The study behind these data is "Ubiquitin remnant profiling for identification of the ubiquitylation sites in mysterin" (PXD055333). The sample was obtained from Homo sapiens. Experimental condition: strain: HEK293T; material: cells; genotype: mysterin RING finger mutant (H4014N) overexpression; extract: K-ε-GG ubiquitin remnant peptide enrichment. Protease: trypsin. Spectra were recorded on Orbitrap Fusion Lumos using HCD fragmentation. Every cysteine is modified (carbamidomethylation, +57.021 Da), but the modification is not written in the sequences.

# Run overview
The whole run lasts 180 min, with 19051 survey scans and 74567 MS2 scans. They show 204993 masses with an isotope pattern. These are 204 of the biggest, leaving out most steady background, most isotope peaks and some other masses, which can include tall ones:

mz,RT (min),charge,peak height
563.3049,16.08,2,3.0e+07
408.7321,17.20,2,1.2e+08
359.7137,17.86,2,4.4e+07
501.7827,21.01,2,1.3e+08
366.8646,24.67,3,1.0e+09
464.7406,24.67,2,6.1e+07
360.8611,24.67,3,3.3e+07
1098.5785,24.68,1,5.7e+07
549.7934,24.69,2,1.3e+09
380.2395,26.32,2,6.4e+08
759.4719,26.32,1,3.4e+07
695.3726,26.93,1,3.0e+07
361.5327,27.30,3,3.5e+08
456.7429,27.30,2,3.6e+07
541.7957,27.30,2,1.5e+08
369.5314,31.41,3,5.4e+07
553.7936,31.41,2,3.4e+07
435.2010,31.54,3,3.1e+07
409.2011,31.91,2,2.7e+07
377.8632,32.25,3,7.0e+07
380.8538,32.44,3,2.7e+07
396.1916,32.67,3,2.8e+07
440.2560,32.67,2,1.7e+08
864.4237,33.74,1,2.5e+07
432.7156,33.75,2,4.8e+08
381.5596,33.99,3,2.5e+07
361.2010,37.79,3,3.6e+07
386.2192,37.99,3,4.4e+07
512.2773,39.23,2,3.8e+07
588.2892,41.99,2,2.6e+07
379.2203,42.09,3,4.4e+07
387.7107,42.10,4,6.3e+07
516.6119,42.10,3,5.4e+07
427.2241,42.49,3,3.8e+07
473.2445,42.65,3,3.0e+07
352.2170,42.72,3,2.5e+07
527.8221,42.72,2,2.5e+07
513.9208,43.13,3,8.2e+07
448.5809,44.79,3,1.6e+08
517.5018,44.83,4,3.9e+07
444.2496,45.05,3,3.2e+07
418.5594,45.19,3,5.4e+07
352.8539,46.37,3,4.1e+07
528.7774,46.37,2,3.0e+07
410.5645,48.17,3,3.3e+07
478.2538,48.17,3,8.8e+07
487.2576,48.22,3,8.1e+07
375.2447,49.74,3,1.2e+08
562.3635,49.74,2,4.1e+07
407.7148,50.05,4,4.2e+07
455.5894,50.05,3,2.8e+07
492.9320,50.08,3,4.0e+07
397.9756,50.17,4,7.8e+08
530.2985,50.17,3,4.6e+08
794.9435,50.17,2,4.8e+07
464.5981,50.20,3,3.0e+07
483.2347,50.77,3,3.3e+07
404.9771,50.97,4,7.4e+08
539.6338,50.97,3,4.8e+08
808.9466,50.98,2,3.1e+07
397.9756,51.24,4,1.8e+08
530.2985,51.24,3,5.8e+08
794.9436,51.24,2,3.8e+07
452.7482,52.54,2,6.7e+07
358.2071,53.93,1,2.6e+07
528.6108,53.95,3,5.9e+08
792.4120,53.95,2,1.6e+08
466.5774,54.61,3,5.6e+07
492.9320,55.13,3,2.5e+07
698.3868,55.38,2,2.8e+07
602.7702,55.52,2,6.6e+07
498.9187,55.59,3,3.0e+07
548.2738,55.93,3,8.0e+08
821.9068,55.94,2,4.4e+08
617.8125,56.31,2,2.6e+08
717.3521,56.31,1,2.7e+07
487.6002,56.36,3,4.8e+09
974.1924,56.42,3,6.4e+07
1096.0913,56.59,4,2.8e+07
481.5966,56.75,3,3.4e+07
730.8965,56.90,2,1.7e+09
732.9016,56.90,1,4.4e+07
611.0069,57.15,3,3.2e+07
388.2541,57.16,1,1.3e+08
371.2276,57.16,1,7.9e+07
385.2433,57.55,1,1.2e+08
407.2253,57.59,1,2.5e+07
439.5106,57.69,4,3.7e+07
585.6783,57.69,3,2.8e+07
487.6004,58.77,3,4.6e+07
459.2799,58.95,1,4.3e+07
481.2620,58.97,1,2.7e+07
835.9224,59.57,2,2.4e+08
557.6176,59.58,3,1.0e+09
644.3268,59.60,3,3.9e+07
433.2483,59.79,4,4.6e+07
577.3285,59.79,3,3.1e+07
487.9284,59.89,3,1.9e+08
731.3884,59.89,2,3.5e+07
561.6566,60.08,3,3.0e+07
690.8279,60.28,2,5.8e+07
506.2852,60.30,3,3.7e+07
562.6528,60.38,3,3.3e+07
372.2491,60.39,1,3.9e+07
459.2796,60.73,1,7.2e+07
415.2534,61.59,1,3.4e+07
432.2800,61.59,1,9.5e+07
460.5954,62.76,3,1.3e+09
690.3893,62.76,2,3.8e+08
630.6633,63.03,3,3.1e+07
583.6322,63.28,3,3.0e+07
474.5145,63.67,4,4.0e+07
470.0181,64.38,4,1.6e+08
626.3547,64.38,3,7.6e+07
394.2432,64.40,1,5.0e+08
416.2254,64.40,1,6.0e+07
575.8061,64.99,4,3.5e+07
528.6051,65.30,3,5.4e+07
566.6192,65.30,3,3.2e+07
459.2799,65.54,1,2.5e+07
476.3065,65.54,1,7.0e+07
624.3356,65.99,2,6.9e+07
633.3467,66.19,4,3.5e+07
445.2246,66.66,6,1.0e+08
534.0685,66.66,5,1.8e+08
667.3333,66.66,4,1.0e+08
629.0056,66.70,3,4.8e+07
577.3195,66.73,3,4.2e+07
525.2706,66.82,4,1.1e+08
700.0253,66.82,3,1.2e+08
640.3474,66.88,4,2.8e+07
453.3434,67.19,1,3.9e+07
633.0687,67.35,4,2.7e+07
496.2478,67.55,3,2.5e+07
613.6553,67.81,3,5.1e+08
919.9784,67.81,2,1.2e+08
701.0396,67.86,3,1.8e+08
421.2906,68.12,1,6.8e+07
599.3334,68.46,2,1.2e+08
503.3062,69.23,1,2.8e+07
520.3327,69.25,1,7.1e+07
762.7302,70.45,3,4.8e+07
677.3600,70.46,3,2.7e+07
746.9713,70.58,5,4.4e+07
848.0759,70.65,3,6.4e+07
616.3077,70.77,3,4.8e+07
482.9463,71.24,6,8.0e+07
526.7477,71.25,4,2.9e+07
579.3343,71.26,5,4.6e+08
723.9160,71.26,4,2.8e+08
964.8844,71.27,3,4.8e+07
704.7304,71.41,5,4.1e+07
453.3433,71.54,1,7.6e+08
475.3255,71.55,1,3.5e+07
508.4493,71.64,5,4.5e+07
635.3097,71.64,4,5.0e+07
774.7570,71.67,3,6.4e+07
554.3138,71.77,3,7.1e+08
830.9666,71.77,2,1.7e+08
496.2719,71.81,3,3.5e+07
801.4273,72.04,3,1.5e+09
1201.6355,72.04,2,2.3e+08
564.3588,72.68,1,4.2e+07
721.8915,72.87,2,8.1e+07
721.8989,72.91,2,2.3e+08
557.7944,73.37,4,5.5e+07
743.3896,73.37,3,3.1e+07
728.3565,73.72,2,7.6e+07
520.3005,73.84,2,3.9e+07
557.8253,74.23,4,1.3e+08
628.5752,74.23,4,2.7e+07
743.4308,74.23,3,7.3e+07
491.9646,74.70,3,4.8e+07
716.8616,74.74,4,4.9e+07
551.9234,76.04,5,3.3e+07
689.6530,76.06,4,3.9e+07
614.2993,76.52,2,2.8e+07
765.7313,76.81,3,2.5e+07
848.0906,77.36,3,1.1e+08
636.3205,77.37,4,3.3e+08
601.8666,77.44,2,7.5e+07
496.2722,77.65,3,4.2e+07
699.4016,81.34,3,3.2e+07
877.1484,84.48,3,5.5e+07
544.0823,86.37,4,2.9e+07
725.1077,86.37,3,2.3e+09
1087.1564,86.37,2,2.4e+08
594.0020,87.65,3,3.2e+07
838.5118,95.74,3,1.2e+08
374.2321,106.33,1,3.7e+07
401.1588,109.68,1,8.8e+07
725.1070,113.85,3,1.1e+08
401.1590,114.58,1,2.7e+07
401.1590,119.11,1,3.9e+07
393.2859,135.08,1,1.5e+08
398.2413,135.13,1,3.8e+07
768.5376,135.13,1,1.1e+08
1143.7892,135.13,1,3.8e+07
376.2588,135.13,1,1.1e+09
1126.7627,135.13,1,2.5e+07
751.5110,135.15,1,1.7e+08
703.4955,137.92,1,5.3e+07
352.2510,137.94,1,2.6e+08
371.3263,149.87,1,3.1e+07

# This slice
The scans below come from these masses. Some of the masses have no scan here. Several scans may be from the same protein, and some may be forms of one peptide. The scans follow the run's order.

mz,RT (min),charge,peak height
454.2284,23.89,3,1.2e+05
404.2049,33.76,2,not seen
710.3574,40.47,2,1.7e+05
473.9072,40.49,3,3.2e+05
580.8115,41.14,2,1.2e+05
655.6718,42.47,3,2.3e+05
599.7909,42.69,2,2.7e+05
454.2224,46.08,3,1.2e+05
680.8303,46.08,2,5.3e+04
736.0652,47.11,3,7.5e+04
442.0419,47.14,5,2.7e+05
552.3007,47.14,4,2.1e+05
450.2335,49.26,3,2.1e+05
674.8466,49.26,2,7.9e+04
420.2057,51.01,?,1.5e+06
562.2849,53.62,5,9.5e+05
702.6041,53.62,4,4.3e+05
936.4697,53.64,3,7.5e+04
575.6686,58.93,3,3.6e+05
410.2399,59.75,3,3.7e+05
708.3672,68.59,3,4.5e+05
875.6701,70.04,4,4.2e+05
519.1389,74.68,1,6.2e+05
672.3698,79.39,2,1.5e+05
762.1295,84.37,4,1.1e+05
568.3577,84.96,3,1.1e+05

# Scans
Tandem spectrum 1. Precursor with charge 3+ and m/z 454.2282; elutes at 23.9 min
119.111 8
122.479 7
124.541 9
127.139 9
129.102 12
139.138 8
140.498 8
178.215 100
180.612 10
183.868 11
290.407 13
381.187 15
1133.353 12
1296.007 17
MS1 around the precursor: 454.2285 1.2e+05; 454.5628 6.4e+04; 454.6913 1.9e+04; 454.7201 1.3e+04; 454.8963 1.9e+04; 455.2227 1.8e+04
Rank 1: KEVQDEEK[+114.0429]NK (very low, 35%) / K[+114.0429]EVQDEEKNK (very low, 20%) / anything else (low, 45%)
The doubt is over which residue is modified.
Source protein: NAD(P)H dehydrogenase [quinone] 1 (NQO1, P15559), if the peptide is right
Fragment ions, assuming the first: 381.187: y5++, 129.102: y1-H2O

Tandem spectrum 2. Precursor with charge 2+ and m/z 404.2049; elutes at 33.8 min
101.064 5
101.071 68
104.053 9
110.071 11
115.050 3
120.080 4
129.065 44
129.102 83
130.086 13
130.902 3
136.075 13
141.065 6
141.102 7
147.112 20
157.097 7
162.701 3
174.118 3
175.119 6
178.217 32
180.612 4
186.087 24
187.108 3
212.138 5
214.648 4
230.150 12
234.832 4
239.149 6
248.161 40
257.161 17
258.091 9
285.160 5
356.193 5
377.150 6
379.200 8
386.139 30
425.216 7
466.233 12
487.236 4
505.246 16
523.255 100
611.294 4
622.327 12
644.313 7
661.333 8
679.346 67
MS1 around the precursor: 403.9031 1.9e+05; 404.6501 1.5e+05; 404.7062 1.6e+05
Rank 1: GAGVGSMTK (high, 99%)
Source protein: Small ribosomal subunit protein eS19 (RPS19, P39019)
Fragment ions: 523.255: y5, 129.102: y1-H2O, 101.071: a2, 679.346: y7, 129.065: b2, 248.161: y2, 186.087: b3, 147.112: y1, 257.161: a4, 505.246: y5-H2O, 130.086: y1-NH3, 466.233: y4, 622.327: y6, 230.150: y2-H2O, 104.053: imm M, 379.200: y3, 661.333: y7-H2O, 157.097: int(GV), 377.150: int(GSMT), 285.160: b4

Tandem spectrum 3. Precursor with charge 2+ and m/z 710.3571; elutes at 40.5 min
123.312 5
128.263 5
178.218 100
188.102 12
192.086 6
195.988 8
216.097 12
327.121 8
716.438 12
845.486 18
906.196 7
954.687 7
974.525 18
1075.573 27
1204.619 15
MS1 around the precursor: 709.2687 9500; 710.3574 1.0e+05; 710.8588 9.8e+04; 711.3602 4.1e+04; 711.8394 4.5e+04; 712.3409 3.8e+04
Rank 1: NTETEESLVK[+114.0429]R (high, 99%)
Source protein: Guanylate kinase (GUK1, Q16774)
Fragment ions: 1075.573: y8, 845.486: y6, 974.525: y7, 1204.619: y9, 188.102: a2, 216.097: b2, 716.438: y5

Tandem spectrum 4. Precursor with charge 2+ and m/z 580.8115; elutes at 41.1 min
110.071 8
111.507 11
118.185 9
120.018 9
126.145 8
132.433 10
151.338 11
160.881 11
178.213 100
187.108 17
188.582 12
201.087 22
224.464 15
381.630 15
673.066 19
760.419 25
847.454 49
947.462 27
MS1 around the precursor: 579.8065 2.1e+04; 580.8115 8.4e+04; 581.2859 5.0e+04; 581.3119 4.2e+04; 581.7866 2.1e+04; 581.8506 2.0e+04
Rank 1: EALSEEIK[+114.0429]K (medium, 75%) / EALSEEIKK[+114.0429] (very low, 15%)
The doubt is over which residue is modified.
Source protein: Guanylate kinase (GUK1, Q16774)
Fragment ions, assuming the first: 847.454: y6, 760.419: y5, 201.087: b2

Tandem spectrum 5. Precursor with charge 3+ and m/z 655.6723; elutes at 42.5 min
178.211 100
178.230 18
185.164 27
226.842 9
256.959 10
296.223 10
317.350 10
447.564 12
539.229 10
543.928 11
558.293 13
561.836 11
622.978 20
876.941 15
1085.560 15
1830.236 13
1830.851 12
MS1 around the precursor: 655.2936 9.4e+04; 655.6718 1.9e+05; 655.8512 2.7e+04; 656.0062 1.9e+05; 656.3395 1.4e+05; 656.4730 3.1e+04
Rank 1: VLQCHK[+114.0429]PVHAEYLEK (low, 60%) / anything else (low, 40%)
Source protein: Diphosphoinositol polyphosphate phosphohydrolase 3-alpha (NUDT10, Q8NFP7) (or a close relative), if the peptide is right
Fragment ions: 185.164: a2, 1085.560: y9, 876.941: y13++

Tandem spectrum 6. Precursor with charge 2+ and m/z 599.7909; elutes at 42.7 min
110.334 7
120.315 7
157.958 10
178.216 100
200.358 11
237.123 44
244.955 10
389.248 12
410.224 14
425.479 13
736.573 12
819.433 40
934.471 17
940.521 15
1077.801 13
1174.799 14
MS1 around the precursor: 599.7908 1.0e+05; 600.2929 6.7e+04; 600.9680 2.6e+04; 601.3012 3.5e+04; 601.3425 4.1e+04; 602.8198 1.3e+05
Rank 1: TYDPEGFK[+114.0429]K (medium, 80%) / TYDPEGFKK[+114.0429] (very low, 10%)
The doubt is over which residue is modified.
Source protein: Diphosphoinositol polyphosphate phosphohydrolase 3-alpha (NUDT10, Q8NFP7) (or a close relative)
Fragment ions, assuming the first: 237.123: a2, 819.433: y6, 934.471: y7, 410.224: y6++, 389.248: y2

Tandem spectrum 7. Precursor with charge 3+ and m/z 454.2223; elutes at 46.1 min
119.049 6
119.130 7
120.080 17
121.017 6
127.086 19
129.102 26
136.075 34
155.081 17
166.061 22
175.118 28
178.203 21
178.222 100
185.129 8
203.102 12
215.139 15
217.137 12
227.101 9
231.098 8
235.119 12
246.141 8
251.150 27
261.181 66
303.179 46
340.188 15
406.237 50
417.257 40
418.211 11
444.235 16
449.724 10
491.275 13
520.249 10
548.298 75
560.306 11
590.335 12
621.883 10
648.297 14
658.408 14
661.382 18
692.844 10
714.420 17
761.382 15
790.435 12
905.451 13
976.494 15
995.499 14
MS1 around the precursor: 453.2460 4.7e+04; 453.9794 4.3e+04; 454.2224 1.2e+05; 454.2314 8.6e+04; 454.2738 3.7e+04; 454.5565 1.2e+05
Rank 1: GPTEADELMK[+114.0429]R (high, 99%)
Source protein: Glucose-6-phosphate 1-dehydrogenase (G6PD, P11413)
Fragment ions: 548.298: y3, 417.257: y2, 175.118: y1, 127.086: a2, 661.382: y4, 155.081: b2, 976.494: y7, 905.451: y6

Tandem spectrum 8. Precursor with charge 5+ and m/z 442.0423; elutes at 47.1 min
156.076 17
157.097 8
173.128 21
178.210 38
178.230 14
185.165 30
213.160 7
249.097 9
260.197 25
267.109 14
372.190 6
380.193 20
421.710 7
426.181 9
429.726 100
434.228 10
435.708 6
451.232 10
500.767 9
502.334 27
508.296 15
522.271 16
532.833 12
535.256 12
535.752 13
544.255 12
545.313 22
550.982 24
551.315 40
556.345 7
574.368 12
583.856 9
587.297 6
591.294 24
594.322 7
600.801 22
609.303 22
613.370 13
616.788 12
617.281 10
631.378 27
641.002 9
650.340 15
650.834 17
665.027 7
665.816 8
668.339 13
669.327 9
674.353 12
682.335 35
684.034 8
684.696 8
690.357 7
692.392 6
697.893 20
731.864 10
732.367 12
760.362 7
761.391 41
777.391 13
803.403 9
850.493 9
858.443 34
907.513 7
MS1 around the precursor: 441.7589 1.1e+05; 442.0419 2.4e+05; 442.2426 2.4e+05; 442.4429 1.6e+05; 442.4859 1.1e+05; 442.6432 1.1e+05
Rank 1: VLQCHKPVHAEYLEK[+114.0429]LK (fairly high, 90%)
Source protein: Diphosphoinositol polyphosphate phosphohydrolase 3-alpha (NUDT10, Q8NFP7) (or a close relative)
Fragment ions: 185.165: a2, 502.334: y3, 631.378: y4, 260.197: y2, 650.340: b11++, 613.370: y4-H2O, 732.367: b12++ 13C, 731.864: b12++, 907.513: y6, 213.160: b2

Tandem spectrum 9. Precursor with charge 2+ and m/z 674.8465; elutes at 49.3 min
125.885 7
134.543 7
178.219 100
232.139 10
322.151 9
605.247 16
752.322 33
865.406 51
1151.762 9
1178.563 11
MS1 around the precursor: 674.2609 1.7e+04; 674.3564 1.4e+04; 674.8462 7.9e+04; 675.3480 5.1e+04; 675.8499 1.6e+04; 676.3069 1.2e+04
Rank 1: VAAK[+114.0429]LFDEEGR (high, 99%)
Source protein: Ubinuclein-2 (UBN2, Q6ZU65)
Fragment ions: 865.406: y7, 752.322: y6, 605.247: y5, 1178.563: y9, 232.139: y2

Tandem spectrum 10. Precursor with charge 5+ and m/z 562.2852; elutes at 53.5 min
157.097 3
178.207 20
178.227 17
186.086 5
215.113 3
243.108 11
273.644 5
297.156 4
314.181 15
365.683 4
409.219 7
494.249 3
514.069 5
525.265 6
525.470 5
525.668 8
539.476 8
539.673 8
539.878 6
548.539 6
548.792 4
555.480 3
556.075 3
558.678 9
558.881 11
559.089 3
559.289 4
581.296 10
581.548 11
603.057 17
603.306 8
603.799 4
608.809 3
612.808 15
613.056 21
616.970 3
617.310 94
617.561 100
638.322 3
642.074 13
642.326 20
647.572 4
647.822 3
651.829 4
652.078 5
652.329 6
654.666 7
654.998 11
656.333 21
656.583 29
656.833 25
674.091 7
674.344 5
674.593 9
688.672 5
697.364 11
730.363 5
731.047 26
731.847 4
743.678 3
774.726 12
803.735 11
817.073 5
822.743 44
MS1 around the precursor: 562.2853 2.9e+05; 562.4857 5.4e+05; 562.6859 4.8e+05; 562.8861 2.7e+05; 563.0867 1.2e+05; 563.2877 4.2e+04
Rank 1: GGAGVGSMTKIYGGRQRNGVMPSHFSR (fairly high, 90%)
Source protein: Small ribosomal subunit protein eS19 (RPS19, P39019)
Fragment ions: 822.743: y22+++, 731.047: y19+++, 774.726: y20+++, 803.735: y21+++, 697.364: y18+++, 654.998: y17+++ 13C, 558.881: p-NH3^5, 243.108: b4, 558.678: p-H2O^5, 539.673: y25^5 13C, 539.476: y25^5, 525.668: y24^5 13C2, 654.666: y17+++, 409.219: y3, 525.265: y24^5, 539.878: y25^5 13C2, 730.363: y6, 186.086: b3, 525.470: y24^5 13C, 273.644: y4++, 365.683: y6++, 215.113: a4, 616.970: y16+++

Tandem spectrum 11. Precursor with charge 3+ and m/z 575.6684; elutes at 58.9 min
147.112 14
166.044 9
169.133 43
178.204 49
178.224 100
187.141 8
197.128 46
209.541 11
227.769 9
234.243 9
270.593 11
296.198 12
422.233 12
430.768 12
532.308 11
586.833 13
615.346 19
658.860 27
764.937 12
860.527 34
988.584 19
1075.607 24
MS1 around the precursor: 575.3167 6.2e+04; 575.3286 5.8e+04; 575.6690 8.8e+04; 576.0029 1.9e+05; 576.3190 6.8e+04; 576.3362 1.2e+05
Rank 1: PVVLSGPSGAGK[+114.0429]STLLK (fairly high, 95%)
Source protein: Guanylate kinase (GUK1, Q16774)
Fragment ions: 197.128: b2, 169.133: a2, 860.527: y7, 658.860: y13++, 1075.607: y10, 988.584: y9, 615.346: y12++, 147.112: y1, 586.833: y11++, 764.937: y15++, 430.768: y7++, 296.198: b3, 187.141: y3++

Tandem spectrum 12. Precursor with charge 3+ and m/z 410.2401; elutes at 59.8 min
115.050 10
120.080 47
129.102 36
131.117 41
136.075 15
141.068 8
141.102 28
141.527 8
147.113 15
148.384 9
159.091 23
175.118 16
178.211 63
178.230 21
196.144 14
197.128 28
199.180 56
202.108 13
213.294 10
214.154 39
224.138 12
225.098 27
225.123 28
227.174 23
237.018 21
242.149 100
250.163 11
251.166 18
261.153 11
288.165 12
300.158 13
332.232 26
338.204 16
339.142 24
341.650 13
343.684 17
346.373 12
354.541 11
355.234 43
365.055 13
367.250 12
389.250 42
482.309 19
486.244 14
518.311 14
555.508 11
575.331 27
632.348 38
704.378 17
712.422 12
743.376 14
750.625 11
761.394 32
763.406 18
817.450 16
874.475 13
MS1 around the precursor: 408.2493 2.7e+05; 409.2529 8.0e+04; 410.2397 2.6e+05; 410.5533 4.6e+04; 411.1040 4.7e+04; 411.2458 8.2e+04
Rank 1: IQILEGWK[+114.0429]K (high, 99%)
Source protein: NAD(P)H dehydrogenase [quinone] 1 (NQO1, P15559)
Fragment ions: 242.149: b2, 355.234: b3, 389.250: y2, 214.154: a2, 632.348: y4, 129.102: y1-H2O, 761.394: y5, 225.123: b2-NH3, 575.331: y3, 159.091: imm W, 338.204: b3-NH3, 147.113: y1, 486.244: int(GWK[+114.0429]), 743.376: y5-H2O, 874.475: y6, 300.158: int(LEG), 288.165: y3++, 224.138: b2-H2O

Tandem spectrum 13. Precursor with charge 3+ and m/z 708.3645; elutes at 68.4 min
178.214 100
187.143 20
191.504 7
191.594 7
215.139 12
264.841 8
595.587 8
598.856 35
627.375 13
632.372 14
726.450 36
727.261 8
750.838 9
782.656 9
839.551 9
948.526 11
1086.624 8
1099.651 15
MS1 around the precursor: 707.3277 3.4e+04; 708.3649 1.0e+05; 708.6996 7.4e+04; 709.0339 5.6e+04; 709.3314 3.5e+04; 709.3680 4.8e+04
Rank 1: STCTINYSK[+114.0429]DLPLAQGIK (low, 60%) / anything else (low, 40%)
Source protein: Alpha-aminoadipic semialdehyde dehydrogenase (ALDH7A1, P49419), if the peptide is right
Fragment ions: 726.450: y7, 598.856: y10++, 839.551: y8

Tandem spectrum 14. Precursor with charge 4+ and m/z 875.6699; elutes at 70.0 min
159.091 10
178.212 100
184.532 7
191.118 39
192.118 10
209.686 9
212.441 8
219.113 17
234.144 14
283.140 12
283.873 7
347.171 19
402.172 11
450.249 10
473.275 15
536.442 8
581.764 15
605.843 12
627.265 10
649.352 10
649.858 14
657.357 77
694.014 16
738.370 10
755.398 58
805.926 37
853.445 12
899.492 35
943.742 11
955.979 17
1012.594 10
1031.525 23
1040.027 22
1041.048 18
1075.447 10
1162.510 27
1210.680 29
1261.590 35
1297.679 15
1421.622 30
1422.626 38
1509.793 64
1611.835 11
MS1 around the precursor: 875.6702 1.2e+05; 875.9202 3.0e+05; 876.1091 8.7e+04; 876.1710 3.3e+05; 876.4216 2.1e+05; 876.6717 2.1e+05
Rank 1: AFQYVETHGEVCPANWTPDSPTIK[+114.0429]PSPAASK (high, 99%)
Source protein: Thioredoxin-dependent peroxide reductase, mitochondrial (PRDX3, P30048)
Fragment ions: 657.357: y7, 1509.793: y14, 755.398: y14++, 191.118: a2, 1422.626: b12 13C, 805.926: y15++, 1261.590: b11, 899.492: y8, 1421.622: b12, 1210.680: y11, 1162.510: b10, 1031.525: y19-NH3++, 1040.027: y19++, 347.171: b3, 955.979: y17++, 219.113: b2, 581.764: b10++, 473.275: y5, 234.144: y2, 649.858: y12++ 13C, 283.140: int(PAN), 605.843: y11++, 450.249: y8++, 1012.594: y9, 649.352: y12++, 159.091: imm W

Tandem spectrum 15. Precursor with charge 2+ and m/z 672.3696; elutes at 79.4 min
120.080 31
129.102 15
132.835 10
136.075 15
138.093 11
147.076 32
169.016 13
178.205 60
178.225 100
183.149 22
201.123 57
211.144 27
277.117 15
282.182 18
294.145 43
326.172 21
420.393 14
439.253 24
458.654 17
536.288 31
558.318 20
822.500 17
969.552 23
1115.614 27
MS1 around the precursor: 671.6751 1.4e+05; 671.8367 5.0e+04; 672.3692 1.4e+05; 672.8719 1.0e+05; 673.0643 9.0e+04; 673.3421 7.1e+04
Rank 1: DLPLAQGIK[+114.0429]FQ (high, 99%)
Source protein: Alpha-aminoadipic semialdehyde dehydrogenase (ALDH7A1, P49419)
Fragment ions: 201.123: a2, 294.145: y2, 147.076: y1, 120.080: imm F, 536.288: y3, 1115.614: y9, 211.144: int(LP), 439.253: b4, 183.149: int(LP-CO), 326.172: b3, 558.318: y9++, 282.182: int(PLA), 277.117: y2-NH3

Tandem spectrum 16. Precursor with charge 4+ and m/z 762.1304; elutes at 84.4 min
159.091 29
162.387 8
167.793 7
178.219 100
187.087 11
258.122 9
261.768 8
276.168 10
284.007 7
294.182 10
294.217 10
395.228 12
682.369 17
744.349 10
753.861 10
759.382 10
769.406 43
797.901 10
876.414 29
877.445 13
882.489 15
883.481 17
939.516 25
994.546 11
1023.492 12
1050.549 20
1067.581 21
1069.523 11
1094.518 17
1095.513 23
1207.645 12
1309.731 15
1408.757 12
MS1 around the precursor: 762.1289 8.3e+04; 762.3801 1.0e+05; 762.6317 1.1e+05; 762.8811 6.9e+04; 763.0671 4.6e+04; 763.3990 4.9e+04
Rank 1: FKNEEEVFAWNNEVK[+114.0429]QGLSSSIFTK (high, 99%)
Source protein: Alpha-aminoadipic semialdehyde dehydrogenase (ALDH7A1, P49419)
Fragment ions: 769.406: y7, 876.414: b7, 159.091: imm W, 939.516: y9, 1095.513: b9 13C, 1067.581: y10, 1050.549: y10-NH3, 1094.518: b9, 682.369: y6, 882.489: y8, 1309.731: y11, 1023.492: b8, 1408.757: y12, 395.228: y3, 276.168: b2, 258.122: int(AW)

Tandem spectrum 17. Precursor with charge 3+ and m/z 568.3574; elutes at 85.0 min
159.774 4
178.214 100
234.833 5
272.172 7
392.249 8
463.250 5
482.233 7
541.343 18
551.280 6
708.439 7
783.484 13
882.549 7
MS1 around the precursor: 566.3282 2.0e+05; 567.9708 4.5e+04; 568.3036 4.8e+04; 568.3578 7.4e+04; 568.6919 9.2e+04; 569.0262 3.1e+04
Rank 1: LPLSPSLLVK[+114.0429]GIVPR (fairly high, 90%)
Source protein: Phosphatidylinositol 4-phosphate 3-kinase C2 domain-containing subunit beta (PIK3C2B, O00750)
Fragment ions: 541.343: y5, 783.484: y6, 392.249: y6++, 882.549: y7, 708.439: b7, 272.172: y2

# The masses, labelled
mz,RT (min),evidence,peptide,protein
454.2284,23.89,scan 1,KEVQDEEK[+114.0429]NK (only a guess),"NQO1, if the peptide is right"
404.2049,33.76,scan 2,GAGVGSMTK,RPS19
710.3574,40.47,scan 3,NTETEESLVK[+114.0429]R,GUK1
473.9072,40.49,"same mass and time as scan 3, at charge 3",NTETEESLVK[+114.0429]R,GUK1
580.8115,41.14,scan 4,EALSEEIK[+114.0429]K (site uncertain),GUK1
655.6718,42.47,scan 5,VLQCHK[+114.0429]PVHAEYLEK (uncertain),"NUDT10 (or a close relative), if the peptide is right"
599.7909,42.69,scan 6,TYDPEGFK[+114.0429]K (site uncertain),NUDT10 (or a close relative)
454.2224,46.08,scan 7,GPTEADELMK[+114.0429]R,G6PD
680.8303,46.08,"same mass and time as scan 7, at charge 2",GPTEADELMK[+114.0429]R,G6PD
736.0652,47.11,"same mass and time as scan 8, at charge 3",VLQCHKPVHAEYLEK[+114.0429]LK,NUDT10 (or a close relative)
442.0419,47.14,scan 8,VLQCHKPVHAEYLEK[+114.0429]LK,NUDT10 (or a close relative)
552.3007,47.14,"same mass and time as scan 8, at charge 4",VLQCHKPVHAEYLEK[+114.0429]LK,NUDT10 (or a close relative)
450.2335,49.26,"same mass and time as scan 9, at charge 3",VAAK[+114.0429]LFDEEGR,UBN2
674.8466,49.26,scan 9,VAAK[+114.0429]LFDEEGR,UBN2
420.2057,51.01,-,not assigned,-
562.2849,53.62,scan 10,GGAGVGSMTKIYGGRQRNGVMPSHFSR,RPS19
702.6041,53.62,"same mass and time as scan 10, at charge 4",GGAGVGSMTKIYGGRQRNGVMPSHFSR,RPS19
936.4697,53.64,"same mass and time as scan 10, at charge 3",GGAGVGSMTKIYGGRQRNGVMPSHFSR,RPS19
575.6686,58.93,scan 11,PVVLSGPSGAGK[+114.0429]STLLK,GUK1
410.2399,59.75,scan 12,IQILEGWK[+114.0429]K,NQO1
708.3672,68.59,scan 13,STCTINYSK[+114.0429]DLPLAQGIK (uncertain),"ALDH7A1, if the peptide is right"
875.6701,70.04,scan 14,AFQYVETHGEVCPANWTPDSPTIK[+114.0429]PSPAASK,PRDX3
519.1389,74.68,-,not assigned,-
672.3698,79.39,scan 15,DLPLAQGIK[+114.0429]FQ,ALDH7A1
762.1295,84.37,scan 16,FKNEEEVFAWNNEVK[+114.0429]QGLSSSIFTK,ALDH7A1
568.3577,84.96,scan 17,LPLSPSLLVK[+114.0429]GIVPR,PIK3C2B

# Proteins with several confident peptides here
- Scans 2 and 10: 2 peptides of Small ribosomal subunit protein eS19 (RPS19, P39019). These scans cover residues 68-94 of its 145 residues.
- Scans 3, 4 and 11: 3 peptides of Guanylate kinase (GUK1, Q16774). These scans cover residues 6-22, 138-148 and 183-191 of its 197 residues.
- Scans 6 and 8: 2 peptides of Diphosphoinositol polyphosphate phosphohydrolase 3-alpha (NUDT10, Q8NFP7). These scans cover residues 10-18 and 128-144 of its 164 residues. Each could also come from a close relative. Scan 5 may belong here too.
- Scans 15 and 16: 2 peptides of Alpha-aminoadipic semialdehyde dehydrogenase (ALDH7A1, P49419). These scans cover residues 438-462 and 529-539 of its 539 residues. Scan 13 may belong here too.